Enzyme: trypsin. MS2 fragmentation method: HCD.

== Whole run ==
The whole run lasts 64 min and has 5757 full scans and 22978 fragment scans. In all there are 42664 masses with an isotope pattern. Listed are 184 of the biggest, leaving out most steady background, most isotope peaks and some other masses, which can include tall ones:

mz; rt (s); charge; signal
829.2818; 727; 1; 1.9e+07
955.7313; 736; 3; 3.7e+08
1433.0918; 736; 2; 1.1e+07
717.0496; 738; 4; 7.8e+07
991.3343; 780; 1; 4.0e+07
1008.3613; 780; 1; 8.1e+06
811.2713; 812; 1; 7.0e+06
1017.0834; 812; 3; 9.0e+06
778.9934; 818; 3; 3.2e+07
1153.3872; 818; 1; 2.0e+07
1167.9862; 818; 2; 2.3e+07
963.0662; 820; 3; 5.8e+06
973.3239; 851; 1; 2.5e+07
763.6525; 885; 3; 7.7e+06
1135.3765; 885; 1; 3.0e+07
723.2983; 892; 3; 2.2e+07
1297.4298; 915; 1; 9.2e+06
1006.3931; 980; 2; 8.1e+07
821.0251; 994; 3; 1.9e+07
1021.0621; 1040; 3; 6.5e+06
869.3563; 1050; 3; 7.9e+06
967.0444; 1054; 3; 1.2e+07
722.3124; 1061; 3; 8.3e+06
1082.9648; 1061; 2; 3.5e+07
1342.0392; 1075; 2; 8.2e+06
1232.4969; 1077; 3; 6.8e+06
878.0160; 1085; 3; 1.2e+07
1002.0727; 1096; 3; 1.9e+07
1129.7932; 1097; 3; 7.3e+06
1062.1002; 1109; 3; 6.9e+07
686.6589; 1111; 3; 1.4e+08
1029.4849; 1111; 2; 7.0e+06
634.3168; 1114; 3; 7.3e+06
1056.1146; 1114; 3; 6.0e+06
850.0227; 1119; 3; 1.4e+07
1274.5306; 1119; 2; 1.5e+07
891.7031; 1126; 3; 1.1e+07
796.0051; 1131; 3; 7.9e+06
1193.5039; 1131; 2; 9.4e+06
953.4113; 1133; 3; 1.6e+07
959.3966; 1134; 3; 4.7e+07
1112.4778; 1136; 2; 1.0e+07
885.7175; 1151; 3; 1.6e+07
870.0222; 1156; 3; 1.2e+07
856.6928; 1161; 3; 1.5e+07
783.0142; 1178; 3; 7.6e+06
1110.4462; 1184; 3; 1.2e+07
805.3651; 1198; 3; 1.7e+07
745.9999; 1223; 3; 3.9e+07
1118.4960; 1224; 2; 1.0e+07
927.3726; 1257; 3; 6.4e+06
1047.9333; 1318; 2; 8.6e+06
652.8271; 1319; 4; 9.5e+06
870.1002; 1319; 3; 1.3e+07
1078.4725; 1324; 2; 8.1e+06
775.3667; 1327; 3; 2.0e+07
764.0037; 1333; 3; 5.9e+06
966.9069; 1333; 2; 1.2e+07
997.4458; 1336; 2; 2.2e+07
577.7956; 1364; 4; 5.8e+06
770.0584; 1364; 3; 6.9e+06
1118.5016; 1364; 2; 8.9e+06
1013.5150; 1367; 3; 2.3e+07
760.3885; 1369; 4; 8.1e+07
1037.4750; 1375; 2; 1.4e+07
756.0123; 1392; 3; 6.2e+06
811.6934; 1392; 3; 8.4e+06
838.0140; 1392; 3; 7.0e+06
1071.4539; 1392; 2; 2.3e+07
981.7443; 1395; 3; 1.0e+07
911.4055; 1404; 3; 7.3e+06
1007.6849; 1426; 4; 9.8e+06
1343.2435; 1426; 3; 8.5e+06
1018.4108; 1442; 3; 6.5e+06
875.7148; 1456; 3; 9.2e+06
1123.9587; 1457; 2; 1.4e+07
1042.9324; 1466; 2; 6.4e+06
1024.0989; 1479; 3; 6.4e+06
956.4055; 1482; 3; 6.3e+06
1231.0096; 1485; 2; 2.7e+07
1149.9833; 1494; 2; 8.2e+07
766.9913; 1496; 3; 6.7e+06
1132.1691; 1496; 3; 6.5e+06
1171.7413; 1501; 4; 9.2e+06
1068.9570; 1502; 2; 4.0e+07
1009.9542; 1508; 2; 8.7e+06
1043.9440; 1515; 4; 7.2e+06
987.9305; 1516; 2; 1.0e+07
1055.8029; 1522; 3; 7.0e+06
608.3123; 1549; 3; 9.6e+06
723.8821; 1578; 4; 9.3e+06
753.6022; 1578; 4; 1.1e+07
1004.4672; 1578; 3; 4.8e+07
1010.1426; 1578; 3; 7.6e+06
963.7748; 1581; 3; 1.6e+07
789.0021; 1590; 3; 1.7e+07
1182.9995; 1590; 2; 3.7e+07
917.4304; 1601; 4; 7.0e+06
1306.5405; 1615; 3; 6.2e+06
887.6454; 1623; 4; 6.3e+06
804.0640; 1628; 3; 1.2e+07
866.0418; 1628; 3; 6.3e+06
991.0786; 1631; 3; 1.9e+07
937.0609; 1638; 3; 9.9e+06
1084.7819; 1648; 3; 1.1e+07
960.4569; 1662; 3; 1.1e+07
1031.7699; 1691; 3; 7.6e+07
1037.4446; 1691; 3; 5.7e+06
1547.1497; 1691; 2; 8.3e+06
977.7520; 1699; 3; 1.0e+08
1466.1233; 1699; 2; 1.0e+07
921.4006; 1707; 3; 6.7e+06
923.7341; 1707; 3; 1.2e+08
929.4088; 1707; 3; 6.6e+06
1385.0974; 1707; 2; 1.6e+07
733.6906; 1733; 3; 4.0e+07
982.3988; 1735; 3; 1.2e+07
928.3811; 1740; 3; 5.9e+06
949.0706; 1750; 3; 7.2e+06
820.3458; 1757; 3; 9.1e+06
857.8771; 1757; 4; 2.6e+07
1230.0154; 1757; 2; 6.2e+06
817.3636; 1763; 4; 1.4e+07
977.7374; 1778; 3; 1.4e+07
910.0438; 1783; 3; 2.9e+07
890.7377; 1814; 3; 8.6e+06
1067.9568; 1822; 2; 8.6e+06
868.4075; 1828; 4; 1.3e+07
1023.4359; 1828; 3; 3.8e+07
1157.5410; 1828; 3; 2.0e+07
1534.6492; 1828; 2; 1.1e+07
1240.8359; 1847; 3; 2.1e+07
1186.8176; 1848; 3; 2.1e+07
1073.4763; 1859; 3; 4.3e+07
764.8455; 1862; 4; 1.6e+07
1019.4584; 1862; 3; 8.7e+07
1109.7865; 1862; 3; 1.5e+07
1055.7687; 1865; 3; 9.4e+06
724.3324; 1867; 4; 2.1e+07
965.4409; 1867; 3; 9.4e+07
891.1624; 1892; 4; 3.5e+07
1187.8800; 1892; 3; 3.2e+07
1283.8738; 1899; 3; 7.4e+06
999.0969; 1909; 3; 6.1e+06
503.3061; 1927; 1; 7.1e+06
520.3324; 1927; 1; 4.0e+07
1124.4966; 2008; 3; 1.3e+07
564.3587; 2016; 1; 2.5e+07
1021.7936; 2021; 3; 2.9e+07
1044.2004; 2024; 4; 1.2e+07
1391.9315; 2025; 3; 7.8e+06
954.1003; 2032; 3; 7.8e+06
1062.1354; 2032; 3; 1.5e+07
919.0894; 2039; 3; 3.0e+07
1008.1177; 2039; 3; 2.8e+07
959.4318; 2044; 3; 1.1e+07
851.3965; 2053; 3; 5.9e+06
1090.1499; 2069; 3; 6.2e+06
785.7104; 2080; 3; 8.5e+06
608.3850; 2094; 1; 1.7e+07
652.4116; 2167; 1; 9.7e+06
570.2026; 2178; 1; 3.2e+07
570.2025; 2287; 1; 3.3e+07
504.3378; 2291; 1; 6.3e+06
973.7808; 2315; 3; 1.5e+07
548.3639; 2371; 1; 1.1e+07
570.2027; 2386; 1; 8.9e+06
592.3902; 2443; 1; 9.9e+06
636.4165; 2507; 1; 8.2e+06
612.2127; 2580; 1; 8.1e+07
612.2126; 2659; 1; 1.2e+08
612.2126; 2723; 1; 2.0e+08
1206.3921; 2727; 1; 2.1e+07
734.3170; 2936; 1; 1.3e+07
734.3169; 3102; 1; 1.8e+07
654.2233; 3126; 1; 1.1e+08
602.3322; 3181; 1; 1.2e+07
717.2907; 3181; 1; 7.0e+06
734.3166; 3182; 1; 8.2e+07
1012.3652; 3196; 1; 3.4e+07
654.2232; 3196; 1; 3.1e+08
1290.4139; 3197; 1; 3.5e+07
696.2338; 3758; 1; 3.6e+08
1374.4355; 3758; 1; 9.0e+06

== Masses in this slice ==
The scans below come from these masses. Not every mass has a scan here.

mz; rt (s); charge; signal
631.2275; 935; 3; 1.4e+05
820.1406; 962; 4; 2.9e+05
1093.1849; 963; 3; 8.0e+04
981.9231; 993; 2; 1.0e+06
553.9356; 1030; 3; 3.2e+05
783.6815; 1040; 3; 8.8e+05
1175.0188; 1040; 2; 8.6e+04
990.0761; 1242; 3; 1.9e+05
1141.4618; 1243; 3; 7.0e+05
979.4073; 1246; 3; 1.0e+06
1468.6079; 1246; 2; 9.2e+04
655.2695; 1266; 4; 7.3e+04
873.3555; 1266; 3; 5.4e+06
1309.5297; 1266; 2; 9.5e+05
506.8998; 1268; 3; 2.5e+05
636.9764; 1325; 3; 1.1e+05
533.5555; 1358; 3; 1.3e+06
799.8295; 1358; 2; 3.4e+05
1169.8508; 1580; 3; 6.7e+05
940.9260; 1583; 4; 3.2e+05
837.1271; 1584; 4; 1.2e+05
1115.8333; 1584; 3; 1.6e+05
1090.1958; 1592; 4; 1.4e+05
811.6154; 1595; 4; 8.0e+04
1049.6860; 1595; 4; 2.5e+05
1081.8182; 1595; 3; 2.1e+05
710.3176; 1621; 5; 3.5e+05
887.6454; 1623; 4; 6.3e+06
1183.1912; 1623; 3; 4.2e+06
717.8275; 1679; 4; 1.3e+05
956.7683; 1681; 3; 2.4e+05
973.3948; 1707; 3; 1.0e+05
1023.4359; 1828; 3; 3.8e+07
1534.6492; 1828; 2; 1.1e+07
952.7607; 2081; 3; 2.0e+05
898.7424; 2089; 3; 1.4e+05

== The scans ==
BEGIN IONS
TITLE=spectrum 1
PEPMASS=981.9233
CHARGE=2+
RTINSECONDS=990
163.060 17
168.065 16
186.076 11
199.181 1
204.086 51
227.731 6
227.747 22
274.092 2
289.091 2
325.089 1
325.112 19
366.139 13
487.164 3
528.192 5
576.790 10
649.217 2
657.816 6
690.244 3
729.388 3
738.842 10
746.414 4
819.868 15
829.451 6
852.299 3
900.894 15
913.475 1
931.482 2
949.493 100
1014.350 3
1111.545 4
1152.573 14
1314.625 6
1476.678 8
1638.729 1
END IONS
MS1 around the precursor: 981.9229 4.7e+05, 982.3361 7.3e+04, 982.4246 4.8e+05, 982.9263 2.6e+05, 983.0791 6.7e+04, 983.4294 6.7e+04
Fragment ions: none made
Putative peptide: no reliable match

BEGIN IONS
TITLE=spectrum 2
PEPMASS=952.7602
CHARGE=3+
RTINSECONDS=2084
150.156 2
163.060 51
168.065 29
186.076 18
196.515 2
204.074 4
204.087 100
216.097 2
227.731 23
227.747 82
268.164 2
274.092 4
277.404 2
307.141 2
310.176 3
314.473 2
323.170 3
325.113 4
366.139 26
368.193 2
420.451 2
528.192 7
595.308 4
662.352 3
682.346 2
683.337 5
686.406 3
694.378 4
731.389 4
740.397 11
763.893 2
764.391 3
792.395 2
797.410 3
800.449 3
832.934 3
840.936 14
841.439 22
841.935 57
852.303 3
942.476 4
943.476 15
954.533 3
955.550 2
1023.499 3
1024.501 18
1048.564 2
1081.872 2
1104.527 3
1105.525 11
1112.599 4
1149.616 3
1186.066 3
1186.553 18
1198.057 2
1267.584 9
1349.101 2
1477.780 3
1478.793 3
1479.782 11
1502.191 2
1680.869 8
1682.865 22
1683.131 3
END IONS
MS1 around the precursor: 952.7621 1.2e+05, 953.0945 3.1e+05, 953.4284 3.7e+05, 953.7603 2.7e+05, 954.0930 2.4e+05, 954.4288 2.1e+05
Fragment ions: oxonium HexNAc-2H2O (168.065); oxonium HexNAc-H2O (186.076); oxonium HexNAc (204.087); b2 (216.097); oxonium HexHexNAc (366.139); oxonium Hex2HexNAc (528.192); y6 (686.406); y7 (800.449); Y1(2+) (840.936); Y1(2+) isotope (841.439); Y2(2+) (942.476); Y3(2+) (1023.499); y9 (1048.564); Y4(2+) (1104.527); y10 (1149.616); Y0 (1477.780); Y0 isotope (1478.793); Y1 (1680.869)
Putative peptide: TN[Glycan:HexNAc2Hex6]LTTFNPSILEK
Certainty: very likely
Alternatives: none found

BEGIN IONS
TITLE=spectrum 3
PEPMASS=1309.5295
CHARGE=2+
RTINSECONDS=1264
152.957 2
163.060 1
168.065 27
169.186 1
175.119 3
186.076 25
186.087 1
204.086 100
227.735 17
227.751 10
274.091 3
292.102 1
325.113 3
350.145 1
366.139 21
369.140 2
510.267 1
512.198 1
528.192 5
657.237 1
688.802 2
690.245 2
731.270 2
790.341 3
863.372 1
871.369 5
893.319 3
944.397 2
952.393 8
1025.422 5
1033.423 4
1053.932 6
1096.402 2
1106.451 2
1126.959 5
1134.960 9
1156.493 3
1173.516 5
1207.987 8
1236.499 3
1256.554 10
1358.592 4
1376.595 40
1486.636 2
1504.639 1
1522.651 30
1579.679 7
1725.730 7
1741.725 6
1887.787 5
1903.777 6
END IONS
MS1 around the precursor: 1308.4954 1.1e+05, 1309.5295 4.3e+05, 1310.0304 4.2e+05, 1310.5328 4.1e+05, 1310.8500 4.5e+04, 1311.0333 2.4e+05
Fragment ions: oxonium HexNAc-2H2O (168.065); y1 (175.119); oxonium HexNAc-H2O (186.076); oxonium HexNAc (204.086); oxonium HexHexNAc (366.139); b3-18 (369.140); y4 (510.267); oxonium HexHexNAcFuc (512.198); oxonium Hex2HexNAc (528.192); Y1(2+) (688.802); Y2(2+) (790.341); Y2+Fuc(2+) (863.372); Y3(2+) (871.369); Y4(2+) (952.393); Y5(2+) (1033.423); Y0 (1173.516); Y1 (1376.595); Y1+Fuc (1522.651); Y2 (1579.679); Y2+Fuc (1725.730); Y3 (1741.725); Y4 (1903.777)
Putative peptide: EEQYNSTFR carrying about 1445 Da of N-glycan of unsettled composition
Certainty: very likely
Alternatives: none found

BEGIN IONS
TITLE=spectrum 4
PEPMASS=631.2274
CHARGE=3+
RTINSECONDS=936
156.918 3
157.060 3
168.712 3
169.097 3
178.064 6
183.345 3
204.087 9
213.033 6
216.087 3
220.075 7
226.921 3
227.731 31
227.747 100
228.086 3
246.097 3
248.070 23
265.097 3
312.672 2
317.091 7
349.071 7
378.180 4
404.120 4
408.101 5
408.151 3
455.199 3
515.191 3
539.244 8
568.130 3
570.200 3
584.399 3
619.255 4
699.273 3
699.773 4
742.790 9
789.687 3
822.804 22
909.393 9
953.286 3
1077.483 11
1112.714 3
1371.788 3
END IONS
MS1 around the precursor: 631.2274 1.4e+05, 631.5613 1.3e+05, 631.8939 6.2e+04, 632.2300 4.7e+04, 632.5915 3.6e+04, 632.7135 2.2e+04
Fragment ions: a2 (220.075); b2 (248.070); y3 (378.180); b3 (408.101); y7(2+) (455.199); int. PAGC[Carbamidomethyl]E (515.191); y9(2+) (539.244); int. C[Carbamidomethyl]C[Carbamidomethyl]SC[Carbamidomethyl] (568.130); y10(2+) (619.255); y11(2+) (699.273); y11(2+) isotope (699.773); y12(2+) (742.790); y13(2+) (822.804); y7 (909.393); y9 (1077.483)
Putative peptide: SC[Carbamidomethyl]C[Carbamidomethyl]SC[Carbamidomethyl]C[Carbamidomethyl]PAGC[Carbamidomethyl]EK[Carbamidomethyl]C[Carbamidomethyl]AK
Certainty: toss-up
Alternatives: SC[Carbamidomethyl]C[Carbamidomethyl]SC[Carbamidomethyl]C[Carbamidomethyl]PAGC[Carbamidomethyl]E[Carbamidomethyl]KC[Carbamidomethyl]AK [long shot]
Localization is not certain.

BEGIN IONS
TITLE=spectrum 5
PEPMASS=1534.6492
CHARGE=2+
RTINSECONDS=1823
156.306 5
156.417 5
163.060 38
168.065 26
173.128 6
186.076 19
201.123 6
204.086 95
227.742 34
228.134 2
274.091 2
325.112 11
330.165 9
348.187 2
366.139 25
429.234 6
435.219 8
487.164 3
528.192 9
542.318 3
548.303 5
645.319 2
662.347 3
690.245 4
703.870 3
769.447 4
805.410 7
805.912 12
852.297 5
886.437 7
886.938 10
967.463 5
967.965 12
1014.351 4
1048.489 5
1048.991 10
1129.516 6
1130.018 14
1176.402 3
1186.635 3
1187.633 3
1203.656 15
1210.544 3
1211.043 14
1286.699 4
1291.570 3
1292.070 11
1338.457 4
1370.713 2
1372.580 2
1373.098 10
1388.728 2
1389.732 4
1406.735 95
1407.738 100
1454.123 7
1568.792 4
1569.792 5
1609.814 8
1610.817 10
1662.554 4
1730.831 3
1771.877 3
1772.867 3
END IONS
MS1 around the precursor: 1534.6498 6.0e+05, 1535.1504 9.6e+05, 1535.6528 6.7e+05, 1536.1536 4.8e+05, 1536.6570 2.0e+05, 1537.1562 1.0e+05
Fragment ions: oxonium HexNAc-2H2O (168.065); a2 (173.128); oxonium HexNAc-H2O (186.076); b2 (201.123); oxonium HexNAc (204.086); int. LN (228.134); b3 (330.165); y3 (348.187); oxonium HexHexNAc (366.139); b4 (429.234); y4 (435.219); oxonium Hex2HexNAc (528.192); b5 (542.318); y5 (548.303); y6-17 (645.319); y6 (662.347); Y1(2+) (703.870); b7 (769.447); Y2(2+) (805.410); Y2(2+) isotope (805.912); Y3(2+) (886.437); Y3(2+) isotope (886.938); Y4(2+) (967.463); Y5(2+) (1048.489); Y5(2+) isotope (1048.991); Y0 (1203.656); Y1 (1406.735); Y1 isotope (1407.738); Y2 (1609.814); Y2 isotope (1610.817); Y3 (1771.877); Y3 isotope (1772.867)
Putative peptide: SLEVLN[Glycan:HexNAc2Hex9]LSSNK
Certainty: very likely
Alternatives: none found

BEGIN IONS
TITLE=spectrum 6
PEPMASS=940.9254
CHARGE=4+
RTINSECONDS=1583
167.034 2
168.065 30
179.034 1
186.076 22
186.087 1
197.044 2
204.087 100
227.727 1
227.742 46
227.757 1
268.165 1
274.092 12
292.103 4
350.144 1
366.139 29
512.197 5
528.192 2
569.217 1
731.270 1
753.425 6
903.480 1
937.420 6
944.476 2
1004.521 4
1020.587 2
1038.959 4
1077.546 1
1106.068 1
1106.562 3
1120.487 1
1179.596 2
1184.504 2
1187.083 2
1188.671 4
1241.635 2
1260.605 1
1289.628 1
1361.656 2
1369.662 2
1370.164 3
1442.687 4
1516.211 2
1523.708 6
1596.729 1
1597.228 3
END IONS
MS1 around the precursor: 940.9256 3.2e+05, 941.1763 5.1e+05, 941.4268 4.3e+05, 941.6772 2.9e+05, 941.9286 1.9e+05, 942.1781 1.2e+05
Fragment ions: none made
Putative peptide: no peptide assigned

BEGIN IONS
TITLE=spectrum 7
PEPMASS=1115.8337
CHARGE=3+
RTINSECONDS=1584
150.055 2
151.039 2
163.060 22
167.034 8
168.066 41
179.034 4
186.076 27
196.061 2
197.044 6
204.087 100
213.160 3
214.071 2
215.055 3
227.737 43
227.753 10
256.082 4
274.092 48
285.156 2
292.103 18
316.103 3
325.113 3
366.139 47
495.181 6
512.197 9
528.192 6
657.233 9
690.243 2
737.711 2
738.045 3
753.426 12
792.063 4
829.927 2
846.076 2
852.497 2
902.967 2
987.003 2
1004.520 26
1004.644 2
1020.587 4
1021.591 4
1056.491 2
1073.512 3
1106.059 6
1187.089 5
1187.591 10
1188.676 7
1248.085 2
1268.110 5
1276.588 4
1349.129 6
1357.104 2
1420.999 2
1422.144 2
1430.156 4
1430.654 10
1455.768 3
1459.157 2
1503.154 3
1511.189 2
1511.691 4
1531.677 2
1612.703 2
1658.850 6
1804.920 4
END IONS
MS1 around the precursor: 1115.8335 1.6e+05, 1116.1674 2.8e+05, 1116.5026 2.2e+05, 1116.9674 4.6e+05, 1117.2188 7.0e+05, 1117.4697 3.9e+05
Fragment ions: oxonium HexNAc-2H2O (168.066); oxonium HexNAc-H2O (186.076); oxonium HexNAc (204.087); b3 (285.156); oxonium HexHexNAc (366.139); oxonium Hex2HexNAc (528.192); Y2(3+) (737.711); Y2(3+) isotope (738.045); y7 (753.426); b18(2+) (829.927); y8 (852.497); Y1(2+) (1004.520); y10 (1020.587); y10 isotope (1021.591); Y2(2+) (1106.059); Y3(2+) (1187.089); Y3(2+) isotope (1187.591); y12 (1188.676); Y4(2+) (1268.110); Y5(2+) (1349.129); b18 (1658.850)
Putative peptide: GNLSSSAPAPAVPTALHSK with an N-glycan of about 1541 Da, composition not settled
Certainty: very likely
Alternatives: none found

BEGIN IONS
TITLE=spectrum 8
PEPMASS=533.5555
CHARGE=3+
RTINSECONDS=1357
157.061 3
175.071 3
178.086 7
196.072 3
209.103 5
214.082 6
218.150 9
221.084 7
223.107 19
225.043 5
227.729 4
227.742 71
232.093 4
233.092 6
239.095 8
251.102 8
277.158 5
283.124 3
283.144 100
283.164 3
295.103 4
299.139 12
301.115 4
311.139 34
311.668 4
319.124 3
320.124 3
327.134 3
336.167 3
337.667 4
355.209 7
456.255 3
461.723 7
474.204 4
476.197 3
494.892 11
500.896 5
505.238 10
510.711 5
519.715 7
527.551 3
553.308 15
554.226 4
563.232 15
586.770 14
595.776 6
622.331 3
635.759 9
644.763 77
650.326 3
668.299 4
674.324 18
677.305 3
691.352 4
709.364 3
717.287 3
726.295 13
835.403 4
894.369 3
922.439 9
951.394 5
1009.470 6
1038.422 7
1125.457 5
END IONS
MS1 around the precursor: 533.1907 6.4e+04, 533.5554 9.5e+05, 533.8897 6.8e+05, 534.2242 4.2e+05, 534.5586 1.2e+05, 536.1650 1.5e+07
Fragment ions: int. SS-18 (157.061); int. SS (175.071); int. HA (209.103); int. SSG-18 (214.082); y2 (218.150); int. YS-28 (223.107); int. SSG (232.093); int. YS-18 (233.092); int. YS (251.102); y5(2+) (277.158); a2 (283.144); int. YY-28 (299.139); b2 (311.139); y6-98(2+) (311.668); int. SSGS (319.124); int. YY (327.134); int. PTH (336.167); y3 (355.209); y4 (456.255); b3 (474.204); y9(2+) (476.197); p-98(3+) (500.896); y10-18(2+) (510.711); y10(2+) (519.715); p-18(3+) (527.551); y5 (553.308); y11-18(2+) (554.226); y11(2+) (563.232); y12-98(2+) (595.776); y6-98 (622.331); y12-18(2+) (635.759); y12(2+) (644.763); y13-98(2+) (677.305); y7-98 (709.364); y13-18(2+) (717.287); y13(2+) (726.295); y8 (894.369); y9 (951.394); y10 (1038.422); y11 (1125.457)
Putative peptide: FYYSSGSSS[Phospho]PTHAK
Certainty: very likely
Alternatives: none found

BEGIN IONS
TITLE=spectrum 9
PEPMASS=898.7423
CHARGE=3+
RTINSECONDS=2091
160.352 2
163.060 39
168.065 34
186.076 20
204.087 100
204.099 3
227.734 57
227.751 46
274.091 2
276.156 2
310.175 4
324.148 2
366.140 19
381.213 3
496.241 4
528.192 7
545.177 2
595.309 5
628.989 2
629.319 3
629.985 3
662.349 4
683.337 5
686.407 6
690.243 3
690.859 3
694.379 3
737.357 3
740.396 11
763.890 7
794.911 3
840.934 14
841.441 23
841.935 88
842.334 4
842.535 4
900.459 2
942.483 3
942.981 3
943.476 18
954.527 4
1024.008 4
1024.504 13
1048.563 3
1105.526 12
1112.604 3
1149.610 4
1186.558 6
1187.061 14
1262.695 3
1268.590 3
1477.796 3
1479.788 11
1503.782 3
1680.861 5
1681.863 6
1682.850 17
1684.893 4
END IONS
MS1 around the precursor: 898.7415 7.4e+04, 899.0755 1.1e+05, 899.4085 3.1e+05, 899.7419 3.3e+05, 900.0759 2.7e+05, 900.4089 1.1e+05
Fragment ions: oxonium HexNAc-2H2O (168.065); oxonium HexNAc-H2O (186.076); oxonium HexNAc (204.087); y2 (276.156); oxonium HexHexNAc (366.140); oxonium Hex2HexNAc (528.192); y6 (686.407); Y1(2+) (840.934); Y1(2+) isotope (841.441); Y2(2+) (942.483); Y2(2+) isotope (942.981); y9 (1048.563); y10 (1149.610); y11 (1262.695); Y0 (1477.796); Y1 (1680.861); Y1 isotope (1681.863)
Putative peptide: TN[Glycan:HexNAc2Hex5]LTTFNPSILEK
Certainty: very likely
Alternatives: none found

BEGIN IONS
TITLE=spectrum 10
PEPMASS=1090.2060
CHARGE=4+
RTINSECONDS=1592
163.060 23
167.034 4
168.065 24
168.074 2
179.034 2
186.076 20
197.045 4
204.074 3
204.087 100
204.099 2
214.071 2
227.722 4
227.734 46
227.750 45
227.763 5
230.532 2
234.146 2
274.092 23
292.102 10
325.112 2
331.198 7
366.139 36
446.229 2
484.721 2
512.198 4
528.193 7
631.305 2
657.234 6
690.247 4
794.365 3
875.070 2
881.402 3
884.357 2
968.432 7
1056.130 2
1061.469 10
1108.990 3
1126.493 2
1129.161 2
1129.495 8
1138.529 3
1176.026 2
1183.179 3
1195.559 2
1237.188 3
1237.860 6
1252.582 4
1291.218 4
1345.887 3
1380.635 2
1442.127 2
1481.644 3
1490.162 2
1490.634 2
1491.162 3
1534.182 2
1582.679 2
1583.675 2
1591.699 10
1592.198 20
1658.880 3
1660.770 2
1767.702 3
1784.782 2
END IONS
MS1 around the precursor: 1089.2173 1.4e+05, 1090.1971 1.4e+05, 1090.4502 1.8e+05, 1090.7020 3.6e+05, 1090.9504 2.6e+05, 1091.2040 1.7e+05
Fragment ions: oxonium HexNAc-2H2O (168.065); oxonium HexNAc-H2O (186.076); oxonium HexNAc (204.087); y2 (234.146); y3 (331.198); oxonium HexHexNAc (366.139); y4 (446.229); y9(2+) (484.721); oxonium Hex2HexNAc (528.193); y6 (631.305); y7 (794.365); y8 (881.402); b17-17(2+) (884.357); y9 (968.432); Y1(3+) (1061.469); Y2(3+) (1129.161); Y2(3+) isotope (1129.495); Y3(3+) (1183.179); y12 (1195.559); Y4(3+) (1237.188); y13 (1252.582); Y5(3+) (1291.218); y14 (1380.635); Y0(2+) (1490.162); Y1(2+) (1591.699); Y1(2+) isotope (1592.198)
Putative peptide: ENDTGIVGQHSSC[Carbamidomethyl]DVQGGGISSYANDPSK with an N-glycan of about 1378 Da, composition not settled
Certainty: very likely
Alternatives: none found

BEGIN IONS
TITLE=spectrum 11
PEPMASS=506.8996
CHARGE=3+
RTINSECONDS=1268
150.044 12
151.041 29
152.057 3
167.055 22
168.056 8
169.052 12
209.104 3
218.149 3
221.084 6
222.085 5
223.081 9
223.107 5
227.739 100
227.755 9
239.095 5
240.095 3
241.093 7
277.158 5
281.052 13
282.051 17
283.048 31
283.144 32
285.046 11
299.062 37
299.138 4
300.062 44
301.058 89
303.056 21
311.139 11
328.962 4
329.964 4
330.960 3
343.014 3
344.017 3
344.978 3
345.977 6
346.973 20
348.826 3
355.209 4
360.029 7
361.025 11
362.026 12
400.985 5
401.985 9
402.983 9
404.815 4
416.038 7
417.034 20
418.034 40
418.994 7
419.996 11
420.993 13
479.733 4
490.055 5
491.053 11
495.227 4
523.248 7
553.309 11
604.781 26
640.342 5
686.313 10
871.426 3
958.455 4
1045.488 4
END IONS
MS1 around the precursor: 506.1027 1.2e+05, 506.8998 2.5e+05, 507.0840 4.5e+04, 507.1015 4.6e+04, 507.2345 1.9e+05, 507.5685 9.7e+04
Compared with scan 8, the neutral mass is about 79.97 Da lighter. Recurring here: that scan's b2, y2, y3, y5 and y5(2+). Moved by the same mass, divided by the ion's charge: scan 8's y9 to 871.426, y10 to 958.455, y10(2+) to 479.733, y11 to 1045.488, y11(2+) to 523.248.
Fragment ions: y2 (218.149); y5(2+) (277.158); a2 (283.144); b2 (311.139); y3 (355.209); y10(2+) (479.733); y11(2+) (523.248); y5 (553.309); y12(2+) (604.781); y6 (640.342); y13(2+) (686.313); y9 (871.426); y10 (958.455); y11 (1045.488)
Putative peptide: FYYSSGSSSPTHAK
Certainty: very likely
Alternatives: none found

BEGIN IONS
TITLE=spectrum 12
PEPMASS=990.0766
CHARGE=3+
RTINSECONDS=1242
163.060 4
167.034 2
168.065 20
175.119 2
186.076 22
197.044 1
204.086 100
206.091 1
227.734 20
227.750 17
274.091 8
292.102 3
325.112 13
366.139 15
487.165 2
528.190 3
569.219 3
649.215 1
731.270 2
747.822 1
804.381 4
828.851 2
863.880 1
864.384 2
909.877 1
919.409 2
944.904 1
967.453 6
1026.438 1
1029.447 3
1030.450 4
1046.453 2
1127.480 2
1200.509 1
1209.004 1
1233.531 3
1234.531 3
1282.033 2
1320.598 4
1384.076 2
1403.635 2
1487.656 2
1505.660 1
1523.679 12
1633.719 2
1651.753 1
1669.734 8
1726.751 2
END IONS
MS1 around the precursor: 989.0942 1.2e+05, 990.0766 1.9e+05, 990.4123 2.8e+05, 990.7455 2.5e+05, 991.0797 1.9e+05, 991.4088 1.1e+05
Fragment ions: oxonium HexNAc-2H2O (168.065); y1 (175.119); oxonium HexNAc-H2O (186.076); oxonium HexNAc (204.086); oxonium HexHexNAc (366.139); oxonium Hex2HexNAc (528.190); y8 (804.381); Y2(2+) (863.880); Y2(2+) isotope (864.384); y9 (919.409); Y3(2+) (944.904); Y0 (1320.598); Y1 (1523.679); Y1+Fuc (1669.734); Y2 (1726.751)
Putative peptide: NSSIDSGEAEVGR with an N-glycan of about 1648 Da, composition not settled
Certainty: very likely
Alternatives: none found

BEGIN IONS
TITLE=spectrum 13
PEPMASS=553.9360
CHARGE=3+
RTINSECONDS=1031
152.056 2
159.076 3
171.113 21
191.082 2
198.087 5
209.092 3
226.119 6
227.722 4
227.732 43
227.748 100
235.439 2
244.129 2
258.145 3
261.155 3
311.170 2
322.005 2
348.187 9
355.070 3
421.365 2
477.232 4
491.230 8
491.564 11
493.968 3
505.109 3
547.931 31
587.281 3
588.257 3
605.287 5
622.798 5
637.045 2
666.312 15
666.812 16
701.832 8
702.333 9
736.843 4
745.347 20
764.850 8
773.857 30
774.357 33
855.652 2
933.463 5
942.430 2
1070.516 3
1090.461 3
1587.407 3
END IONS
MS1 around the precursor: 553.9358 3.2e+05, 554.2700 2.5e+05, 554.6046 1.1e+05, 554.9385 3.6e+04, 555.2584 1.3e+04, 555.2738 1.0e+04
Fragment ions: int. SA (159.076); b2 (171.113); y2-17 (244.129); b3 (258.145); y2 (261.155); b4-18 (311.170); y3 (348.187); y4 (477.232); p-18(3+) (547.931); y5-18 (587.281); y5-17 (588.257); y5 (605.287); y11(2+) (622.798); y12(2+) (666.312); y12(2+) isotope (666.812); y13(2+) (701.832); y13(2+) isotope (702.333); y14(2+) (745.347); y15-18(2+) (764.850); y15(2+) (773.857); y15(2+) isotope (774.357); y8 (933.463); b10 (942.430); y9 (1070.516)
Putative peptide: LGSASSSHTNIQESNK
Certainty: near certain
Alternatives: none found

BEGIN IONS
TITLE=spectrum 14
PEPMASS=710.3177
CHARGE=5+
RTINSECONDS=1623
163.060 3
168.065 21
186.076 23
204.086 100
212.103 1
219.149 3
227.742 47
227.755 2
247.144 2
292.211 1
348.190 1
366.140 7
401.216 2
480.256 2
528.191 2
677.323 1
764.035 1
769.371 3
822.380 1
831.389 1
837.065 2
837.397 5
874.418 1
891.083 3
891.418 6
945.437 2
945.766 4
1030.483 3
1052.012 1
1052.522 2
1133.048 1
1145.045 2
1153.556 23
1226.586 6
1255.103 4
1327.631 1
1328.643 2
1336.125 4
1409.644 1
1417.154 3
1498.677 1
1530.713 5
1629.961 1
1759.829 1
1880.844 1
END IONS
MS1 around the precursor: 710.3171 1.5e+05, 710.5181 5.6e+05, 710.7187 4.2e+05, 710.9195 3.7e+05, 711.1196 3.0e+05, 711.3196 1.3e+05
Fragment ions: oxonium HexNAc-2H2O (168.065); oxonium HexNAc-H2O (186.076); oxonium HexNAc (204.086); a2 (219.149); b2 (247.144); b3 (348.190); oxonium HexHexNAc (366.140); b4-18 (401.216); y4 (480.256); oxonium Hex2HexNAc (528.191); Y1(3+) (769.371); Y2(3+) (837.065); Y2(3+) isotope (837.397); Y3(3+) (891.083); b16(2+) (891.418); Y0(2+) (1052.012); Y0(2+) isotope (1052.522); Y1(2+) (1153.556); Y1+Fuc(2+) (1226.586); Y2(2+) (1255.103); y11 (1327.631); Y3(2+) (1336.125); Y4(2+) (1417.154)
Putative peptide: VFTAQTQPHEEQLN[Glycan:HexNAc4Hex3Fuc1]GTFR
Certainty: very likely
Alternatives: none found

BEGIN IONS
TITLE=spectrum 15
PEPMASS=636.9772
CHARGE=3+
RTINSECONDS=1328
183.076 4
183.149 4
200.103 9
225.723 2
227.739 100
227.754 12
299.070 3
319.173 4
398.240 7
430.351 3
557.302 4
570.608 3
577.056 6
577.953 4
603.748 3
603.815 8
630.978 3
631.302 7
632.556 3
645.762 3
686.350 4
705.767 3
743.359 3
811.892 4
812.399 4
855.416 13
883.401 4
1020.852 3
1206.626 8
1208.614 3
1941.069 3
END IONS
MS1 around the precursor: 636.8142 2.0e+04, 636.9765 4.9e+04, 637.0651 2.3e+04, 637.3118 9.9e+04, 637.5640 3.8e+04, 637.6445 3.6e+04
Fragment ions: b2-17 (183.076); b2 (200.103); y3 (319.173); y17(3+) (570.608); y11(2+) (603.815); p-18(3+) (630.978); p-17(3+) (631.302); y16(2+) (811.892); y16(2+) isotope (812.399); y17(2+) (855.416); y8 (883.401); y11 (1206.626)
Putative peptide: AQSGSGSQPLLQSPHDSGR
Certainty: very likely
Alternatives: none found

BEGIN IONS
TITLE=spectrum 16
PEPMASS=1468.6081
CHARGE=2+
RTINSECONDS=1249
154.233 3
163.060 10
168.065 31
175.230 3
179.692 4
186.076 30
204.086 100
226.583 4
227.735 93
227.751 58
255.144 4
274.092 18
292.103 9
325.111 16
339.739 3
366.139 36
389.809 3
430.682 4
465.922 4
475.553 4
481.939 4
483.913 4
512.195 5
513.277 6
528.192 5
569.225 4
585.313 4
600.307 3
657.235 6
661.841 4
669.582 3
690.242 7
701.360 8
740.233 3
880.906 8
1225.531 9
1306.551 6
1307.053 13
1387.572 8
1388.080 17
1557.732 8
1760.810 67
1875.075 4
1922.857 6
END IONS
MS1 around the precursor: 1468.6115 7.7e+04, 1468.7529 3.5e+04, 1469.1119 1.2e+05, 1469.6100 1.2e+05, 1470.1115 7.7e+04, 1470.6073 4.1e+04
Fragment ions: oxonium HexNAc-2H2O (168.065); oxonium HexNAc-H2O (186.076); oxonium HexNAc (204.086); y2-17 (255.144); oxonium HexHexNAc (366.139); y5 (513.277); oxonium Hex2HexNAc (528.192); y6 (600.307); y7 (701.360); Y1(2+) (880.906); Y5(2+) (1225.531); Y0 (1557.732); Y1 (1760.810)
Putative peptide: VIC[Carbamidomethyl]TGPNDTSPGSPR with an N-glycan of about 1378 Da, composition not settled
Certainty: very likely
Alternatives: none found

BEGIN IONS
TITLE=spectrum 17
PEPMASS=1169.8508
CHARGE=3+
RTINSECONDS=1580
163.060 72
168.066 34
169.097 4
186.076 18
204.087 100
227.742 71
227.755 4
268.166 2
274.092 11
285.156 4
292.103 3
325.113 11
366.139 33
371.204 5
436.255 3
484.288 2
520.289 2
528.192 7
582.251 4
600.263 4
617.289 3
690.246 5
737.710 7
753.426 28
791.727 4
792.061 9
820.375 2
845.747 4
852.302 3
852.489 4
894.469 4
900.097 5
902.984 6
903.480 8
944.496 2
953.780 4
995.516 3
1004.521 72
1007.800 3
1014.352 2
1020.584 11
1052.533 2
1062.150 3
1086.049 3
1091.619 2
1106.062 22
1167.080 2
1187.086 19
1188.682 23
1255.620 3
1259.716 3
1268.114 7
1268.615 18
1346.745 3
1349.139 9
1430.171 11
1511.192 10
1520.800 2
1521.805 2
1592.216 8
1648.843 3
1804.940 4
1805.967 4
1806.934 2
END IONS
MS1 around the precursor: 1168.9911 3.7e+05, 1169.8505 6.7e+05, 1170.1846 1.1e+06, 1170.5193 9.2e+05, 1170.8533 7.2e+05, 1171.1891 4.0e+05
Fragment ions: oxonium HexNAc-2H2O (168.066); int. AP (169.097); oxonium HexNAc-H2O (186.076); oxonium HexNAc (204.087); int. PAV (268.166); b3 (285.156); oxonium HexHexNAc (366.139); y3 (371.204); int. PAPAV (436.255); y4 (484.288); int. PTALH (520.289); oxonium Hex2HexNAc (528.192); b7-17 (600.263); b7 (617.289); Y2(3+) (737.710); y7 (753.426); Y3(3+) (791.727); Y3(3+) isotope (792.061); Y4(3+) (845.747); y8 (852.489); Y0(2+) (902.984); Y0(2+) isotope (903.480); Y1(2+) (1004.521); y10 (1020.584); b12 (1052.533); y11 (1091.619); Y2(2+) (1106.062); Y3(2+) (1187.086); y12 (1188.682); y13 (1259.716); Y4(2+) (1268.114); Y4(2+) isotope (1268.615); y14 (1346.745); Y5(2+) (1349.139); y16 (1520.800); y16 isotope (1521.805); Y0 (1804.940)
Putative peptide: GNLSSSAPAPAVPTALHSK plus an N-glycan near 1703 Da; its composition is open
Certainty: very likely
Alternatives: none found

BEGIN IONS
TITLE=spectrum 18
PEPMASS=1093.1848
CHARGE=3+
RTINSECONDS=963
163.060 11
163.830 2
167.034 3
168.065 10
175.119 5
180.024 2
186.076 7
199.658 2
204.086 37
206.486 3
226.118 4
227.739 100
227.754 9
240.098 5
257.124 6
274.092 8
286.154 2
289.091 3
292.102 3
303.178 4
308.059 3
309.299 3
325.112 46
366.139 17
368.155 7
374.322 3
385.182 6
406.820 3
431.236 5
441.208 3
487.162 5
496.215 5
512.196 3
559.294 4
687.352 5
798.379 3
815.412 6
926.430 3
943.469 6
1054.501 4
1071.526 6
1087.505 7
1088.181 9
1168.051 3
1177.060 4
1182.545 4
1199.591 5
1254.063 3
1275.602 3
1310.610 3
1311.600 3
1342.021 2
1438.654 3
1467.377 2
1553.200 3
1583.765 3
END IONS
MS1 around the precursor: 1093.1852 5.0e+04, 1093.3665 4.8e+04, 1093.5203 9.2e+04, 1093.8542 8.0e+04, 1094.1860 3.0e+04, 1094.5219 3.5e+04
Fragment ions: y1 (175.119); y2-17 (286.154); y2 (303.178); y3 (431.236); y4 (559.294); y5 (687.352); b7 (798.379); y6 (815.412); b8 (926.430); y7 (943.469); b9 (1054.501); y8 (1071.526); p-17(3+) (1087.505); y18-17(2+) (1168.051); b10 (1182.545); y9 (1199.591); b11 (1310.610); b12 (1438.654); y12 (1583.765)
Putative peptide: TQPQSQQQQQQQQQQQQQQQQQQQQR
Certainty: near certain
Alternatives: none found

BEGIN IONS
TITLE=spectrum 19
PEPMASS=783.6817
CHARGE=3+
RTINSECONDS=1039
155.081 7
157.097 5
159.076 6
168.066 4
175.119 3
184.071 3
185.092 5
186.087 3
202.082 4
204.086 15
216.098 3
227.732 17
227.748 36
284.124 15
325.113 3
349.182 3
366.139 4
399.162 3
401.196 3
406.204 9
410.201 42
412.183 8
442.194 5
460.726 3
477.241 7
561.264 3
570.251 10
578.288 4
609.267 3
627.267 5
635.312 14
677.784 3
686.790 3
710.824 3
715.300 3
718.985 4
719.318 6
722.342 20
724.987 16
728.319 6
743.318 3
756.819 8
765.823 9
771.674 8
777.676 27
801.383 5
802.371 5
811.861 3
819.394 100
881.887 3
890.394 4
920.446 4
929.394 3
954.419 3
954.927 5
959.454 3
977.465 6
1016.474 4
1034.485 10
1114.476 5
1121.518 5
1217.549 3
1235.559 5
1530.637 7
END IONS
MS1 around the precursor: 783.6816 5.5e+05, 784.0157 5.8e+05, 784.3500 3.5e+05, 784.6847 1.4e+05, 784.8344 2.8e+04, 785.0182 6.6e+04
Fragment ions: int. PG (155.081); int. SP-28 (157.097); b2 (159.076); y1 (175.119); int. GGS-18 (184.071); int. SP (185.092); int. QG (186.087); int. GGS (202.082); int. GTG (216.098); int. PGE (284.124); y3 (349.182); y9-18(2+) (401.196); y4 (406.204); y9(2+) (410.201); int. PGEQ (412.183); b5 (442.194); y10(2+) (460.726); y5 (477.241); y13(2+) (561.264); b6 (570.251); y6 (578.288); b7-18 (609.267); b7 (627.267); y7 (635.312); y17(2+) (710.824); y8 (722.342); b8 (728.319); p-18(3+) (777.676); y9-18 (801.383); y9-17 (802.371); y9 (819.394); y22-17(2+) (881.887); y22(2+) (890.394); y10 (920.446); b11 (929.394); y23(2+) (954.419); y23(2+) isotope (954.927); y11-18 (959.454); y11 (977.465); y12-18 (1016.474); y12 (1034.485); b13 (1114.476); y13 (1121.518); y15-18 (1217.549); y15 (1235.559); b19 (1530.637)
Putative peptide: ASPGEQGTGGSGQGGSGGTPSGTAGSSR
Certainty: near certain
Alternatives: none found

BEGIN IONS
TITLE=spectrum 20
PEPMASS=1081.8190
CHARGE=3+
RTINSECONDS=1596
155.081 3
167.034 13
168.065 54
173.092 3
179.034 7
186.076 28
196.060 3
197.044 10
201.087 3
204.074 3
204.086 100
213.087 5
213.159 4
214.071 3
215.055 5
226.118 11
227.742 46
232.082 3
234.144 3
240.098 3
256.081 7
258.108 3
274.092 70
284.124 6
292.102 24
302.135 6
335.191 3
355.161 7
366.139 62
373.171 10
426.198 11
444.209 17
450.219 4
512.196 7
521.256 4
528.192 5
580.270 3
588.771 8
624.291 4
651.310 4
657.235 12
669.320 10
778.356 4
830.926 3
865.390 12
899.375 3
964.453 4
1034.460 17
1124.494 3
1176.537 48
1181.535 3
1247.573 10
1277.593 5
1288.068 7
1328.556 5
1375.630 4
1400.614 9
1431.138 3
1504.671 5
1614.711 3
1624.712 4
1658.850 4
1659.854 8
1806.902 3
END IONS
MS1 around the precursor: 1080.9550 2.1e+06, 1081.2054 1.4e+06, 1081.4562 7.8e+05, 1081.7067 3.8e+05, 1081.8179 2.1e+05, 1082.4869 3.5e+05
Fragment ions: b2-18 (155.081); b2 (173.092); y2 (234.144); int. GEA-18 (240.098); int. GEA (258.108); b3-18 (284.124); b3 (302.135); y3 (335.191); b4-18 (355.161); b4 (373.171); b5-18 (426.198); b5 (444.209); y4 (450.219); y5 (521.256); int. PQPQE (580.270); y11(2+) (588.771); y12(2+) (624.291); b7-18 (651.310); b7 (669.320); y7 (778.356); y8 (865.390); y9 (964.453); y11 (1176.537); b12 (1181.535); y12 (1247.573); y25(2+) (1288.068); y13 (1375.630); y27(2+) (1400.614); y14 (1504.671)
Putative peptide: ATEAAPQPQEASGEAEATEQAPDVSEQADTSK
Certainty: near certain
Alternatives: none found

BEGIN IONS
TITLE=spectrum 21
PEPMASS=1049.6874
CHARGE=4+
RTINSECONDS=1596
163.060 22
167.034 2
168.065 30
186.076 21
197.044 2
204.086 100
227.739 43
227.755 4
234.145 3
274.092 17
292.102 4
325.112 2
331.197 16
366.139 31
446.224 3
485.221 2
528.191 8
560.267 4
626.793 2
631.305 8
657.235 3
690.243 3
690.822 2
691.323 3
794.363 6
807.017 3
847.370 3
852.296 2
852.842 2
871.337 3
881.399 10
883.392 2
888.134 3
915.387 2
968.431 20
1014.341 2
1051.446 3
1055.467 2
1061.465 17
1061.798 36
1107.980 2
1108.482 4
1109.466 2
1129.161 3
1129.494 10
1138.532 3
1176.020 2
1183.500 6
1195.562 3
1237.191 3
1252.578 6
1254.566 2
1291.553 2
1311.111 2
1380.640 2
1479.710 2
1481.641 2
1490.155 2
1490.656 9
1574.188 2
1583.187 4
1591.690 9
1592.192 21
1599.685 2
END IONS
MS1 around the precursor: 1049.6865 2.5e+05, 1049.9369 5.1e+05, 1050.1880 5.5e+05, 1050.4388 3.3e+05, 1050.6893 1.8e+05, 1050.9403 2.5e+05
Fragment ions: oxonium HexNAc-2H2O (168.065); oxonium HexNAc-H2O (186.076); oxonium HexNAc (204.086); y2 (234.145); y3 (331.197); oxonium HexHexNAc (366.139); y4 (446.224); oxonium Hex2HexNAc (528.191); y5 (560.267); y13(2+) (626.793); y6 (631.305); y14(2+) (690.822); y14(2+) isotope (691.323); y7 (794.363); y8 (881.399); y9 (968.431); Y1(3+) (1061.465); Y1(3+) isotope (1061.798); Y2(3+) (1129.161); Y2(3+) isotope (1129.494); y12 (1195.562); Y4(3+) (1237.191); y13 (1252.578); y26(2+) (1311.111); y14 (1380.640); y15 (1479.710); Y0(2+) (1490.155); Y1(2+) (1591.690); Y1(2+) isotope (1592.192)
Putative peptide: ENDTGIVGQHSSC[Carbamidomethyl]DVQGGGISSYANDPSK with an N-glycan of about 1216 Da, composition not settled
Certainty: very likely
Alternatives: none found

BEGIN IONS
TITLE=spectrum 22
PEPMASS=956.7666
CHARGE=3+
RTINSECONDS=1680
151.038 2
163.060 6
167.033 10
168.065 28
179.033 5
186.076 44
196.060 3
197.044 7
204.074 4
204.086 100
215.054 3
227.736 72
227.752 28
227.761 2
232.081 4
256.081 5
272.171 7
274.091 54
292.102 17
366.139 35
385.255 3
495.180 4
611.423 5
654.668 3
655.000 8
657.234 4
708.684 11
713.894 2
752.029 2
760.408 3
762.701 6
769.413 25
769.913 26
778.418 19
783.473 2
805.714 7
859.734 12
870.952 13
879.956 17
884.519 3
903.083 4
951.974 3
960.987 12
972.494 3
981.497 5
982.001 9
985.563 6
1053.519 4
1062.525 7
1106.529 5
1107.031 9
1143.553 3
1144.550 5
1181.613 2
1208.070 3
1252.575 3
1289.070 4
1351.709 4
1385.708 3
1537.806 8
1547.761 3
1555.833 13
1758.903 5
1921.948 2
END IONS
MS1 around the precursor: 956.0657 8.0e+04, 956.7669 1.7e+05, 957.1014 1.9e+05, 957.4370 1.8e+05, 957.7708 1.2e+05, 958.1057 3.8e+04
Fragment ions: oxonium HexNAc-2H2O (168.065); oxonium HexNAc-H2O (186.076); oxonium HexNAc (204.086); y2 (272.171); oxonium NeuAc-H2O (274.091); oxonium NeuAc (292.102); oxonium HexHexNAc (366.139); y3 (385.255); y5 (611.423); oxonium HexHexNAcNeuAc (657.234); y13(2+) (713.894); Y0(2+) (778.418); y7 (783.473); Y1(2+) (879.956); y8 (884.519); y9 (985.563); Y0 (1555.833); Y1 (1758.903)
Putative peptide: EPSEKTTGDIILPR with O-linked sugar of composition HexNAc2Hex2NeuAc2 (+1312.455 Da); the site is not settled
Certainty: very likely
Alternatives: none found

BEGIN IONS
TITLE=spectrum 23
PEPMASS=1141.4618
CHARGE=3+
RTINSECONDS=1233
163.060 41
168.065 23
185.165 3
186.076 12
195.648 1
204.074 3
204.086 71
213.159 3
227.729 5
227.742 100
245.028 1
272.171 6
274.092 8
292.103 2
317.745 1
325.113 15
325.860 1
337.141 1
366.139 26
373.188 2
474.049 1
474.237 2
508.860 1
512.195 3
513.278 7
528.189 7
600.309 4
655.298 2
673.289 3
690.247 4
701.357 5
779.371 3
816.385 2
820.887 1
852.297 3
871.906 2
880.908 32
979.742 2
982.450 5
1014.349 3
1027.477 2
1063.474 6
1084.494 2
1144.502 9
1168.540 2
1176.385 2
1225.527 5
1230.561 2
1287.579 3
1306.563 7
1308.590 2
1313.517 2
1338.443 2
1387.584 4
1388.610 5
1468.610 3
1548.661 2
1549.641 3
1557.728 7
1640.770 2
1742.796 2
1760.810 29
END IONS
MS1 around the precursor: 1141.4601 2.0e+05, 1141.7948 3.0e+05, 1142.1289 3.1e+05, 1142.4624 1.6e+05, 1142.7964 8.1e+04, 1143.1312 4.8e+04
Fragment ions: oxonium HexNAc-2H2O (168.065); a2 (185.165); oxonium HexNAc-H2O (186.076); oxonium HexNAc (204.086); b2 (213.159); y2 (272.171); oxonium HexHexNAc (366.139); b3 (373.188); b4 (474.237); y5 (513.278); oxonium Hex2HexNAc (528.189); y6 (600.309); Y2(3+) (655.298); y13(2+) (673.289); y7 (701.357); Y0(2+) (779.371); y8 (816.385); Y1(2+) (880.908); Y2(2+) (982.450); y10 (1027.477); Y3(2+) (1063.474); y11 (1084.494); Y4(2+) (1144.502); Y5(2+) (1225.527); Y0 (1557.728); Y1 (1760.810)
Putative peptide: VIC[Carbamidomethyl]TGPNDTSPGSPR, glycosylated (about 1865 Da of glycan, composition uncertain)
Certainty: very likely
Alternatives: none found

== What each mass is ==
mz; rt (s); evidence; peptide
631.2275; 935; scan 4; SC[Carbamidomethyl]C[Carbamidomethyl]SC[Carbamidomethyl]C[Carbamidomethyl]PAGC[Carbamidomethyl]EK[Carbamidomethyl]C[Carbamidomethyl]AK (only a guess)
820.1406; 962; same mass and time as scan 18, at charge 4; TQPQSQQQQQQQQQQQQQQQQQQQQR
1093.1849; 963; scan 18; TQPQSQQQQQQQQQQQQQQQQQQQQR
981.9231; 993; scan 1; unassigned
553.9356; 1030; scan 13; LGSASSSHTNIQESNK
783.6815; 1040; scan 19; ASPGEQGTGGSGQGGSGGTPSGTAGSSR
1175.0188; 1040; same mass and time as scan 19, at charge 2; ASPGEQGTGGSGQGGSGGTPSGTAGSSR
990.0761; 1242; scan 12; NSSIDSGEAEVGR with an N-glycan of about 1648 Da, composition not settled
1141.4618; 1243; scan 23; VIC[Carbamidomethyl]TGPNDTSPGSPR plus an N-glycan near 1865 Da; its composition is open
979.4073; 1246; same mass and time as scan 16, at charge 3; VIC[Carbamidomethyl]TGPNDTSPGSPR carrying about 1378 Da of N-glycan of unsettled composition
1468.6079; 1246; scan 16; VIC[Carbamidomethyl]TGPNDTSPGSPR plus an N-glycan near 1378 Da; its composition is open
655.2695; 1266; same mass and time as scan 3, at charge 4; EEQYNSTFR, glycosylated (about 1445 Da of glycan, composition uncertain)
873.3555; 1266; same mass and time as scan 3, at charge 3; EEQYNSTFR with an N-glycan of about 1445 Da, composition not settled
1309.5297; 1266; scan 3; EEQYNSTFR carrying about 1445 Da of N-glycan of unsettled composition
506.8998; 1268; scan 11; FYYSSGSSSPTHAK
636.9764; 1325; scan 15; AQSGSGSQPLLQSPHDSGR
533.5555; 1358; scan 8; FYYSSGSSS[Phospho]PTHAK
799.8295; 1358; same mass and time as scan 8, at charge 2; FYYSSGSSS[Phospho]PTHAK
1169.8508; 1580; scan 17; GNLSSSAPAPAVPTALHSK carrying about 1703 Da of N-glycan of unsettled composition
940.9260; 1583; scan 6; unassigned
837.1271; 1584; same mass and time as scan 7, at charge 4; GNLSSSAPAPAVPTALHSK carrying about 1541 Da of N-glycan of unsettled composition
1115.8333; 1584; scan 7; GNLSSSAPAPAVPTALHSK plus an N-glycan near 1541 Da; its composition is open
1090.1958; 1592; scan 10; ENDTGIVGQHSSC[Carbamidomethyl]DVQGGGISSYANDPSK plus an N-glycan near 1378 Da; its composition is open
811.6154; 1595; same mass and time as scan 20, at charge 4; ATEAAPQPQEASGEAEATEQAPDVSEQADTSK
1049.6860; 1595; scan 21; ENDTGIVGQHSSC[Carbamidomethyl]DVQGGGISSYANDPSK, glycosylated (about 1216 Da of glycan, composition uncertain)
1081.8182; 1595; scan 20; ATEAAPQPQEASGEAEATEQAPDVSEQADTSK
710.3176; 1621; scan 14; VFTAQTQPHEEQLN[Glycan:HexNAc4Hex3Fuc1]GTFR
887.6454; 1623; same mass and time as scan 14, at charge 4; VFTAQTQPHEEQLN[Glycan:HexNAc4Hex3Fuc1]GTFR
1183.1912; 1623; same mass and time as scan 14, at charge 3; VFTAQTQPHEEQLN[Glycan:HexNAc4Hex3Fuc1]GTFR
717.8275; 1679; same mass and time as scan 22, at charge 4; EPSEKTTGDIILPR with O-linked sugar of composition HexNAc2Hex2NeuAc2 (+1312.455 Da); the site is not settled
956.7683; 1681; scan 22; EPSEKTTGDIILPR + O-linked sugar of composition HexNAc2Hex2NeuAc2 (+1312.455 Da) (site open)
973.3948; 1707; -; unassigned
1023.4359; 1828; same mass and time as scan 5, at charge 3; SLEVLN[Glycan:HexNAc2Hex9]LSSNK
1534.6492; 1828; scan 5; SLEVLN[Glycan:HexNAc2Hex9]LSSNK
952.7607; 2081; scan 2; TN[Glycan:HexNAc2Hex6]LTTFNPSILEK
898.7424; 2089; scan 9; TN[Glycan:HexNAc2Hex5]LTTFNPSILEK